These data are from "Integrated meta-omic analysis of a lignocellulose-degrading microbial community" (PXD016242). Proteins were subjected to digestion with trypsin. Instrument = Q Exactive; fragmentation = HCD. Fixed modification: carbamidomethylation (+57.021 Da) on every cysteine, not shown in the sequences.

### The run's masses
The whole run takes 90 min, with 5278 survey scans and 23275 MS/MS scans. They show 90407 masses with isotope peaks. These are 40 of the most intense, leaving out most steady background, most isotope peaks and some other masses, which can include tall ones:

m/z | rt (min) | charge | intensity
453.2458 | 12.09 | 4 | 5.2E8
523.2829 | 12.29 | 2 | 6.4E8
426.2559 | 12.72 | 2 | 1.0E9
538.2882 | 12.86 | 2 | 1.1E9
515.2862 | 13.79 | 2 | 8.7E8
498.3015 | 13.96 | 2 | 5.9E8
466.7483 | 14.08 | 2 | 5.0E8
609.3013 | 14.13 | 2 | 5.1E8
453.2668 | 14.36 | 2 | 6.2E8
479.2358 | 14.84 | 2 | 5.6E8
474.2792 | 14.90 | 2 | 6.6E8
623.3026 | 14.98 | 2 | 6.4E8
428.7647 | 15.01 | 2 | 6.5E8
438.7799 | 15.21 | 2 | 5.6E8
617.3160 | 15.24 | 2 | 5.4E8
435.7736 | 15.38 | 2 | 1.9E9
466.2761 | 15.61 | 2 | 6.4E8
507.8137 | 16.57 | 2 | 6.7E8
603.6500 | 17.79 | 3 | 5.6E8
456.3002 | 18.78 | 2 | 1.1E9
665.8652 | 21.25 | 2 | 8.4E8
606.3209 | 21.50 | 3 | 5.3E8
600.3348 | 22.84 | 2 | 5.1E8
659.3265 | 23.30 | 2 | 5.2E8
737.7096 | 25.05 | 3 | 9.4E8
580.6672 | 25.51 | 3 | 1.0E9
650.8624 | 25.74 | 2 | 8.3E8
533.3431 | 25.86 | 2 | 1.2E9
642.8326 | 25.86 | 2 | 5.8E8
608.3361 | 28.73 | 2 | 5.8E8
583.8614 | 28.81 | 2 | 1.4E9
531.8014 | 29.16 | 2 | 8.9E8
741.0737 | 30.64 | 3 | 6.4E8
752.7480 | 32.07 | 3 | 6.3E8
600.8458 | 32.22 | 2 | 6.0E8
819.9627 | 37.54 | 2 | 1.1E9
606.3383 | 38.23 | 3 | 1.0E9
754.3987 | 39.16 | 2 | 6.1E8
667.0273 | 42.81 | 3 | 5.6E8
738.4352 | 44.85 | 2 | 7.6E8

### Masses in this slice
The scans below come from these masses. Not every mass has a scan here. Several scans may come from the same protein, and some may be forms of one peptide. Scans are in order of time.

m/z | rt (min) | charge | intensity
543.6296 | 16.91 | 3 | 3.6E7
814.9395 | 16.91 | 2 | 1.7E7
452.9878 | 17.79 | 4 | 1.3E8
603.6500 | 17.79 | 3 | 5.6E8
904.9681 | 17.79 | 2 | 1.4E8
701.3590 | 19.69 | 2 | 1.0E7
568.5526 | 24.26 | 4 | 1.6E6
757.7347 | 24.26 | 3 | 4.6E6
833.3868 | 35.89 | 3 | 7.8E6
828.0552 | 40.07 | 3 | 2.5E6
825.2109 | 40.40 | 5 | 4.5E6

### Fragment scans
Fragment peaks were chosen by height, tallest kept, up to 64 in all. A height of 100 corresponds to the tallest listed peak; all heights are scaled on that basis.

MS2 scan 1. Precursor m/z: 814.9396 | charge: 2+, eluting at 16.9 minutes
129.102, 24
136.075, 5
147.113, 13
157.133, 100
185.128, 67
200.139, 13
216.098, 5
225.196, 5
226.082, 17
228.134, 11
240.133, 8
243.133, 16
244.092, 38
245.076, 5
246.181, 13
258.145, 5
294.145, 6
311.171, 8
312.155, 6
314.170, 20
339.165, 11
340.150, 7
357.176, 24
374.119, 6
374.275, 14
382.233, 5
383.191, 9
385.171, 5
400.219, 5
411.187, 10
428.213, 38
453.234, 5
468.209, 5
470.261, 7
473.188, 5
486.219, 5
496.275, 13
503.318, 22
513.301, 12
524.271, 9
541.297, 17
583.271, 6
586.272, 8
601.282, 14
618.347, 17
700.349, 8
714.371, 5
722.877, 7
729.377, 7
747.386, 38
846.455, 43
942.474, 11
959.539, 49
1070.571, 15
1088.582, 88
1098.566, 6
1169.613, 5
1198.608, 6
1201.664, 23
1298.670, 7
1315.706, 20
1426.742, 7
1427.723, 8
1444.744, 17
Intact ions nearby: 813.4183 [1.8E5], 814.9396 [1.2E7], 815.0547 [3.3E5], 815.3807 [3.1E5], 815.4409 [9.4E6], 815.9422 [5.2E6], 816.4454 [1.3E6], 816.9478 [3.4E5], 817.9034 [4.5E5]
Candidate peptides:
1. AIENIELVEDEKVK | 0.99
Assigned peaks: 129.102 -> y1-H2O, 147.113 -> y1, 157.133 -> a2, 185.128 -> b2, 200.139 -> int. NI-CO, 216.098 -> int. EN-CO, 226.082 -> int. EN-H2O, 228.134 -> int. NI, 240.133 -> int. EK-H2O, 243.133 -> int. IE, 244.092 -> int. EN, 245.076 -> int. ED, 246.181 -> y2, 258.145 -> int. EK, 314.170 -> b3, 339.165 -> int. IEN-H2O, 357.176 -> int. IEN, 374.119 -> int. EDE, 374.275 -> y3, 400.219 -> a4, 411.187 -> b4-NH3, 428.213 -> b4, 470.261 -> int. IENI, 473.188 -> int. VEDE, 486.219 -> int. ENIE, 503.318 -> y4, 513.301 -> a5, 524.271 -> b5-NH3, 541.297 -> b5, 618.347 -> y5, 714.371 -> y12-NH3++, 722.877 -> y12++, 729.377 -> y6-H2O, 747.386 -> y6, 846.455 -> y7, 959.539 -> y8, 1070.571 -> y9-H2O, 1088.582 -> y9, 1201.664 -> y10, 1298.670 -> y11-NH3, 1315.706 -> y11, 1426.742 -> y12-H2O, 1427.723 -> y12-NH3, 1444.744 -> y12

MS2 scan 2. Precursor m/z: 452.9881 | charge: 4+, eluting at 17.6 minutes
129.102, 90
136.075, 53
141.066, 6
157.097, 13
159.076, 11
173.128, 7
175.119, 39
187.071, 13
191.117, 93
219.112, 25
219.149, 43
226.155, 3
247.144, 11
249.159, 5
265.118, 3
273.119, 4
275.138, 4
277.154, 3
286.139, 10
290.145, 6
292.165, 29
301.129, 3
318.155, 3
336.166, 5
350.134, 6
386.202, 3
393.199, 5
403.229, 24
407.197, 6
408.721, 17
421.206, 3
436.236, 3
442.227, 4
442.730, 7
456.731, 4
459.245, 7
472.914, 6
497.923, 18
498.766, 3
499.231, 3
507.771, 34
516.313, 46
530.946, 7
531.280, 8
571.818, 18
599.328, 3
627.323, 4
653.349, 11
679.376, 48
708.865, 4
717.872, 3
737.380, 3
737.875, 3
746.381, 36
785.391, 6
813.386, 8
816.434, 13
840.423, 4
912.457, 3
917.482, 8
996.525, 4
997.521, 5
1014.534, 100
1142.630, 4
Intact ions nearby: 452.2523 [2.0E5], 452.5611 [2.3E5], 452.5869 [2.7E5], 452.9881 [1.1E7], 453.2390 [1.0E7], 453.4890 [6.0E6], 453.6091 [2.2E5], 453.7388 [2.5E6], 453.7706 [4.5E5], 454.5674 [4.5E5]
Candidate peptides:
1. AFVGEYKPTHYLLDR | 0.99
Assigned peaks: 129.102 -> int. VG-CO, 136.075 -> imm Y, 157.097 -> int. VG, 159.076 -> int. GE-CO, 175.119 -> y1, 187.071 -> int. GE, 191.117 -> a2, 219.112 -> b2, 219.149 -> int. FV-CO, 226.155 -> int. KP, 247.144 -> int. FV, 249.159 -> int. YL-CO, 273.119 -> y2-NH3, 277.154 -> int. YL, 286.139 -> int. VGE, 290.145 -> y2, 292.165 -> int. YK, 301.129 -> int. HY, 318.155 -> int. PTH-H2O, 336.166 -> int. PTH, 350.134 -> int. GEY, 386.202 -> y3-NH3, 403.229 -> y3, 408.721 -> y6++, 421.206 -> int. EYK, 459.245 -> y7++, 497.923 -> y12+++, 498.766 -> y8-H2O++, 499.231 -> int. PTHY, 507.771 -> y8++, 516.313 -> y4, 530.946 -> y13+++, 531.280 -> y13+++ iso1, 571.818 -> y9++, 653.349 -> y10++, 679.376 -> y5, 708.865 -> y11-H2O++, 717.872 -> y11++, 737.380 -> y12-H2O++, 737.875 -> y12-NH3++, 746.381 -> y12++, 816.434 -> y6, 917.482 -> y7, 996.525 -> y8-H2O, 997.521 -> y8-H2O iso1, 1014.534 -> y8, 1142.630 -> y9

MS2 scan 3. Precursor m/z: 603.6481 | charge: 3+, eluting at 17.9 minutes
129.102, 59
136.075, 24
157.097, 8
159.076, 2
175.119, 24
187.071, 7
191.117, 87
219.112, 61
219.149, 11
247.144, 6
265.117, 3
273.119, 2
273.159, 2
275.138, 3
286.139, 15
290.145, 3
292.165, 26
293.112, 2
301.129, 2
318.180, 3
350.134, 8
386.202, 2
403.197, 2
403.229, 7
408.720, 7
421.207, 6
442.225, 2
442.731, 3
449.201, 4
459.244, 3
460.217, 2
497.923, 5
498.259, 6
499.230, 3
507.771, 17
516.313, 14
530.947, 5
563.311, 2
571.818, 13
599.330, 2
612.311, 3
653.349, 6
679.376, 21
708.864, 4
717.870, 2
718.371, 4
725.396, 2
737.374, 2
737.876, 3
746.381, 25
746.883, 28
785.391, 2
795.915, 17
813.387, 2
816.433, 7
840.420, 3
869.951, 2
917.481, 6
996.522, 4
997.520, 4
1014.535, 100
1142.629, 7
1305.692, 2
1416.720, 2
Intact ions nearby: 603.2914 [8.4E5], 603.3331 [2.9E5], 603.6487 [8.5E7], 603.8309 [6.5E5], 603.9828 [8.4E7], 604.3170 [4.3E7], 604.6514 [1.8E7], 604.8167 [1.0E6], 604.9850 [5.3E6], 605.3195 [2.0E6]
The same neutral mass as scan 2, at another charge and at about the same time. Recurring here: that scan's y8++, y9, y9++, y10++, y11++, y12++, y12+++ and y13+++.
Candidate peptides:
1. AFVGEYKPTHYLLDR | 0.99
Assigned peaks: 129.102 -> int. VG-CO, 136.075 -> imm Y, 157.097 -> int. VG, 159.076 -> int. GE-CO, 175.119 -> y1, 187.071 -> int. GE, 191.117 -> a2, 219.112 -> b2, 219.149 -> int. FV-CO, 247.144 -> int. FV, 265.117 -> int. EY-CO, 273.119 -> y2-NH3, 286.139 -> int. VGE, 290.145 -> y2, 292.165 -> int. YK, 293.112 -> int. EY, 301.129 -> int. HY, 318.180 -> b3, 350.134 -> int. GEY, 386.202 -> y3-NH3, 403.197 -> int. EYK-H2O, 403.229 -> y3, 408.720 -> y6++, 421.207 -> int. EYK, 449.201 -> int. VGEY, 459.244 -> y7++, 497.923 -> y12+++, 498.259 -> y12+++ iso1, 499.230 -> int. PTHY, 507.771 -> y8++, 516.313 -> y4, 530.947 -> y13+++, 571.818 -> y9++, 612.311 -> int. PTHYL, 653.349 -> y10++, 679.376 -> y5, 708.864 -> y11-H2O++, 717.870 -> y11++, 725.396 -> int. PTHYLL, 737.374 -> y12-H2O++, 737.876 -> y12-H2O++ iso1, 746.381 -> y12++, 746.883 -> y12++ iso1, 795.915 -> y13++, 816.433 -> y6, 917.481 -> y7, 996.522 -> y8-H2O, 997.520 -> y8-H2O iso1, 1014.535 -> y8, 1142.629 -> y9, 1305.692 -> y10, 1416.720 -> y11-H2O

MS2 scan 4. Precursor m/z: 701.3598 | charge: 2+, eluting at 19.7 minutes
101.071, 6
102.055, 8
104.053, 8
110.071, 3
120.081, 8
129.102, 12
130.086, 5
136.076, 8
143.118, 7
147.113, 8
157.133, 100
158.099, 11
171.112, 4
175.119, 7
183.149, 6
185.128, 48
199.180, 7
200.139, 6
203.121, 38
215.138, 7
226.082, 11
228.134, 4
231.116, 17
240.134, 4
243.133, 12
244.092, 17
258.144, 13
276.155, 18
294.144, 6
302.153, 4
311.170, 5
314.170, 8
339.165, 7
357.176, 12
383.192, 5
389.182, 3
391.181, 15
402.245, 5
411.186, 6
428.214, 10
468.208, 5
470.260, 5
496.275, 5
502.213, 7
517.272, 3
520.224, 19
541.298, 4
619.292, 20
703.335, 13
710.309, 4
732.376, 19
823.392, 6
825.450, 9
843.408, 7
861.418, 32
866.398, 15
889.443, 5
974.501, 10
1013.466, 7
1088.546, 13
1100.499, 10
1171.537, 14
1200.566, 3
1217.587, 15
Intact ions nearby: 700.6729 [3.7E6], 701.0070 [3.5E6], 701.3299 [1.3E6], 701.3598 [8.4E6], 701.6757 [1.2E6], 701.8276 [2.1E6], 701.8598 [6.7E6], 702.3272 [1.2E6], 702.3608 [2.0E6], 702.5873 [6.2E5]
Against scan 1, the neutral mass is about 227.16 Da lighter. Shared peaks include scan 1's b2, b3, b4, b5 and y1. Moved by the same mass: that scan's y4 to 276.155 (y2 here), y5 to 391.181 (y3 here), y6 to 520.224 (y4 here), y7 to 619.292 (y5 here), y8 to 732.376 (y6 here).
Candidate peptides:
1. AIENIELVEDEK | 0.99
Assigned peaks: 102.055 -> imm E, 129.102 -> y1-H2O, 130.086 -> y1-NH3, 147.113 -> y1, 157.133 -> a2, 185.128 -> b2, 200.139 -> int. NI-CO, 215.138 -> int. IE-CO, 226.082 -> int. EN-H2O, 228.134 -> int. NI, 243.133 -> int. IE, 244.092 -> int. EN, 258.144 -> y2-H2O, 276.155 -> y2, 314.170 -> b3, 339.165 -> int. IEN-H2O, 357.176 -> int. IEN, 391.181 -> y3, 411.186 -> b4-NH3, 428.214 -> b4, 470.260 -> int. IENI, 502.213 -> y4-H2O, 520.224 -> y4, 541.298 -> b5, 619.292 -> y5, 732.376 -> y6, 843.408 -> y7-H2O, 861.418 -> y7, 974.501 -> y8, 1088.546 -> y9, 1200.566 -> y10-NH3, 1217.587 -> y10

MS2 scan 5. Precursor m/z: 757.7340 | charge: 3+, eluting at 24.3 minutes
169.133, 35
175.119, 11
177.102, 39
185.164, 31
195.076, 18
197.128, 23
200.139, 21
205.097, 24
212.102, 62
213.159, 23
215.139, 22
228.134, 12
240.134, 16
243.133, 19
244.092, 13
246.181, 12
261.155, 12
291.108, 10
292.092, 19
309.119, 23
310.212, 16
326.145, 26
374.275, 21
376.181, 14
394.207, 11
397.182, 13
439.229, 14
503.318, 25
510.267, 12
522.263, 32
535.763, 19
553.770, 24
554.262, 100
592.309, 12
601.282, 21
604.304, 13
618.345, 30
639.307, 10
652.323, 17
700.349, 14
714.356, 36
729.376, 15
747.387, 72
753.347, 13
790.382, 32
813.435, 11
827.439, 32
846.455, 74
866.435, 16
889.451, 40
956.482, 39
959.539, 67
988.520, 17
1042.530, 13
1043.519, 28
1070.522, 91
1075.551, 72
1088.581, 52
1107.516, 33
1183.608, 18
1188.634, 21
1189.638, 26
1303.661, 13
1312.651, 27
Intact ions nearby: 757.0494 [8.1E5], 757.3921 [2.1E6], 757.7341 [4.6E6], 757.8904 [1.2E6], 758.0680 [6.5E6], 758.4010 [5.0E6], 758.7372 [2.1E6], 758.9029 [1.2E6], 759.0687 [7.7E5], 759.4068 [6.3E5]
Compared with scan 1, this peptide measures about 642.32 Da heavier. Shared peaks include that scan's y2, y3, y4, y5, y6, y7, y8 and y9. Moved by the same mass: that scan's b2 to 827.439 (b8 here), b3 to 956.482 (b9 here), b4 to 1070.522 (b10 here), b5 to 1183.608 (b11 here).
Candidate peptides:
1. GFITSHAIENIELVEDEKVK | 0.99
Assigned peaks: 177.102 -> a2, 185.164 -> int. LV-CO, 197.128 -> int. IT-H2O, 200.139 -> int. NI-CO, 205.097 -> b2, 213.159 -> int. LV, 215.139 -> int. IT, 228.134 -> int. NI, 243.133 -> int. IE, 244.092 -> int. EN, 246.181 -> y2, 326.145 -> int. TSH, 374.275 -> y3, 397.182 -> int. TSHA, 439.229 -> int. ITSH, 503.318 -> y4, 535.763 -> b10++, 592.309 -> b11++, 618.345 -> y5, 714.356 -> b7, 729.376 -> y6-H2O, 747.387 -> y6, 827.439 -> b8, 846.455 -> y7, 956.482 -> b9, 959.539 -> y8, 1042.530 -> a10, 1070.522 -> b10, 1088.581 -> y9, 1183.608 -> b11, 1312.651 -> b12

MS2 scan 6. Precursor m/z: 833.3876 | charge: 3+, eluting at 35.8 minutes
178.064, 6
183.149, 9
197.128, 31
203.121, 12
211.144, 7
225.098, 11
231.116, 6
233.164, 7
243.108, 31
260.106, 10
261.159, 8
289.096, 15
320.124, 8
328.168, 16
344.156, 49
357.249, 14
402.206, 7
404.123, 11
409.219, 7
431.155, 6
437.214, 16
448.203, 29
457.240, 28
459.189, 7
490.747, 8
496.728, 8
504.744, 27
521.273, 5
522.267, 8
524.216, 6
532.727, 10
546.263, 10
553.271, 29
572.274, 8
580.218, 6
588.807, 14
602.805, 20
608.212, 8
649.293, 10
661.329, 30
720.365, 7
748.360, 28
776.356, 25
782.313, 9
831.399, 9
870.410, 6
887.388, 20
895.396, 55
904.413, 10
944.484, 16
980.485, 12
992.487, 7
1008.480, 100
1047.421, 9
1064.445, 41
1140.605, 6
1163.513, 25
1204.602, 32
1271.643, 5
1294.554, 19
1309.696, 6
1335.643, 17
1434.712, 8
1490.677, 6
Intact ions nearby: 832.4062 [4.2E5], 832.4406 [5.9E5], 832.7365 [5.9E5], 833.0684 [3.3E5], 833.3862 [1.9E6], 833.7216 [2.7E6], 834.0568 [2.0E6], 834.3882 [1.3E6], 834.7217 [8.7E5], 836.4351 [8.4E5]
Candidate peptides:
1. IGEHPDVM[+15.9949]LPVMVCQDGFITSH | 0.99
Assigned peaks: 183.149 -> int. LP-CO, 197.128 -> int. PV, 203.121 -> int. VM-CO, 211.144 -> int. LP, 225.098 -> y2-H2O, 231.116 -> int. VM, 233.164 -> int. FI-CO, 243.108 -> y2, 260.106 -> int. VC, 261.159 -> int. FI, 289.096 -> int. CQ, 320.124 -> int. DGF, 328.168 -> int. PVM, 344.156 -> y3, 404.123 -> int. CQD, 409.219 -> a4, 437.214 -> b4, 448.203 -> b8++, 457.240 -> y4, 459.189 -> int. PDVM[+15.9949], 504.744 -> b9++, 524.216 -> y9-NH3++, 532.727 -> y9++, 553.271 -> b10++, 572.274 -> int. PDVM[+15.9949]L, 602.805 -> b11++, 649.293 -> b6, 661.329 -> y6, 720.365 -> a7, 748.360 -> b7, 776.356 -> y7, 831.399 -> b8-CH4SO, 887.388 -> y8-NH3, 895.396 -> b8, 904.413 -> y8, 944.484 -> b9-CH4SO, 980.485 -> a9, 1008.480 -> b9, 1047.421 -> y9-NH3, 1064.445 -> y9, 1140.605 -> b11-CH4SO, 1163.513 -> y10, 1204.602 -> b11, 1271.643 -> b12-CH4SO, 1294.554 -> y11, 1335.643 -> b12, 1434.712 -> b13, 1490.677 -> y13

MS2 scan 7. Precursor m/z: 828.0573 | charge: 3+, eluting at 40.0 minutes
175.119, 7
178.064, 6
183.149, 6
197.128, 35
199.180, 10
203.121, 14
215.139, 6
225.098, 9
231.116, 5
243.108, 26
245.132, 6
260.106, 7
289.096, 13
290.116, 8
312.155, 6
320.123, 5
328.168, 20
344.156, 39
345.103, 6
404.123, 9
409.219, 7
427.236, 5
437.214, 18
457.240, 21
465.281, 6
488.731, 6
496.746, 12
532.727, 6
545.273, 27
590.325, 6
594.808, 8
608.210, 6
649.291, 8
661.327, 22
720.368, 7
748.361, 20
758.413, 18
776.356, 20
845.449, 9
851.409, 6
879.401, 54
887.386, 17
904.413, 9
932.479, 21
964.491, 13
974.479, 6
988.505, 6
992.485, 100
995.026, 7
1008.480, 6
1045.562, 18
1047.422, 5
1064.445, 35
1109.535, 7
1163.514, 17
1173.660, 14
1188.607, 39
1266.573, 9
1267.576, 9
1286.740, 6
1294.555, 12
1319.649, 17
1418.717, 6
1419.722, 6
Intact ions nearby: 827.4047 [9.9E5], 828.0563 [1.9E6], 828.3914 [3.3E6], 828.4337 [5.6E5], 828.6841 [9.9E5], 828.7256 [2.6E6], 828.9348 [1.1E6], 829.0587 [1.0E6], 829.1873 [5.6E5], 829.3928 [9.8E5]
Compared with scan 6, this peptide measures about 15.99 Da lighter. Shared peaks include that scan's y4, y6, y7, y8, y9, y9++, y10 and y11. Moved by the same mass, divided by the ion's charge: that scan's b8 to 879.401, b9 to 992.485, b9++ to 496.746, b10++ to 545.273, b11 to 1188.607.
Candidate peptides:
1. IGEHPDVMLPVMVCQDGFITSH | 0.99
Assigned peaks: 197.128 -> int. PV, 203.121 -> int. VM-CO, 215.139 -> int. IT, 225.098 -> y2-H2O, 231.116 -> int. VM, 243.108 -> y2, 245.132 -> int. ML, 260.106 -> int. VC, 289.096 -> int. CQ, 312.155 -> int. PDV, 320.123 -> int. DGF, 328.168 -> int. PVM, 344.156 -> y3, 404.123 -> int. CQD, 409.219 -> a4, 427.236 -> int. PVMV, 437.214 -> b4, 457.240 -> y4, 496.746 -> b9++, 532.727 -> y9++, 545.273 -> b10++, 594.808 -> b11++, 649.291 -> b6, 661.327 -> y6, 720.368 -> a7, 748.361 -> b7, 776.356 -> y7, 851.409 -> a8, 879.401 -> b8, 887.386 -> y8-NH3, 904.413 -> y8, 964.491 -> a9, 974.479 -> b9-H2O, 992.485 -> b9, 1047.422 -> y9-NH3, 1064.445 -> y9, 1163.514 -> y10, 1188.607 -> b11, 1294.555 -> y11, 1319.649 -> b12, 1418.717 -> b13, 1419.722 -> b13 iso1

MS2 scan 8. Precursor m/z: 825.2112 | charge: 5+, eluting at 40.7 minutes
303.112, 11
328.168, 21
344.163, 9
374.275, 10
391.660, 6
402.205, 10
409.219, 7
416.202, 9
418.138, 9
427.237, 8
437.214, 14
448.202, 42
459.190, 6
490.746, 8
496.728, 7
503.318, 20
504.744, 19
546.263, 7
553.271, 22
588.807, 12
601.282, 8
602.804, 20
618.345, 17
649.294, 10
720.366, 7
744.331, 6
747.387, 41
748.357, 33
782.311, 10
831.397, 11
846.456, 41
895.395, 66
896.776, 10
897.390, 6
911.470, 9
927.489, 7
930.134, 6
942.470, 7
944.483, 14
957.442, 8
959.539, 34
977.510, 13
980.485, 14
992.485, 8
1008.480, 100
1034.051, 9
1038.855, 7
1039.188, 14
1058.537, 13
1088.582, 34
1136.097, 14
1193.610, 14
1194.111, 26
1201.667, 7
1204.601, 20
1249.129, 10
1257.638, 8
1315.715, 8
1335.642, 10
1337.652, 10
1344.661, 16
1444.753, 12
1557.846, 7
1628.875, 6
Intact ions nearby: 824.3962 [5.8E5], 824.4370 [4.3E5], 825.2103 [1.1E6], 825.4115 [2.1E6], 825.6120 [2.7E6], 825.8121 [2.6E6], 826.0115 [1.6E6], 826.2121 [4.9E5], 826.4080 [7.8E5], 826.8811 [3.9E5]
Candidate peptides: no peptide assigned

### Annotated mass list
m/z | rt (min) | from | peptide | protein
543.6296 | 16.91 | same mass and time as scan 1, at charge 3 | AIENIELVEDEKVK | Pyruvate flavodoxin/ferredoxin oxidoreductase domain protein (A3DI15)
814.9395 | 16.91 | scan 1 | AIENIELVEDEKVK | Pyruvate flavodoxin/ferredoxin oxidoreductase domain protein (A3DI15)
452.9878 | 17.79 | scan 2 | AFVGEYKPTHYLLDR | Pyruvate flavodoxin/ferredoxin oxidoreductase domain protein (A3DI15)
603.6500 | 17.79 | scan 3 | AFVGEYKPTHYLLDR | Pyruvate flavodoxin/ferredoxin oxidoreductase domain protein (A3DI15)
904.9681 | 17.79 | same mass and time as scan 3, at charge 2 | AFVGEYKPTHYLLDR | Pyruvate flavodoxin/ferredoxin oxidoreductase domain protein (A3DI15)
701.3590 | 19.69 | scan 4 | AIENIELVEDEK | Pyruvate flavodoxin/ferredoxin oxidoreductase domain protein (A3DI15)
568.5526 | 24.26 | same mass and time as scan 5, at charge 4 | GFITSHAIENIELVEDEKVK | Pyruvate flavodoxin/ferredoxin oxidoreductase domain protein (A3DI15)
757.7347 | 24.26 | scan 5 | GFITSHAIENIELVEDEKVK | Pyruvate flavodoxin/ferredoxin oxidoreductase domain protein (A3DI15)
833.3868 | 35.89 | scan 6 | IGEHPDVM[+15.9949]LPVMVCQDGFITSH | Pyruvate flavodoxin/ferredoxin oxidoreductase domain protein (A3DI15)
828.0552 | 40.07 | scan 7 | IGEHPDVMLPVMVCQDGFITSH | Pyruvate flavodoxin/ferredoxin oxidoreductase domain protein (A3DI15)
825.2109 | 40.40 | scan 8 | unknown | -

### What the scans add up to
- Scans 1, 2, 3, 4, 5, 6 and 7: 5 peptides of Pyruvate flavodoxin/ferredoxin oxidoreductase domain protein (Cthe_2392, A3DI15, Acetivibrio thermocellus). These scans cover residues 153-203 of its 394 residues.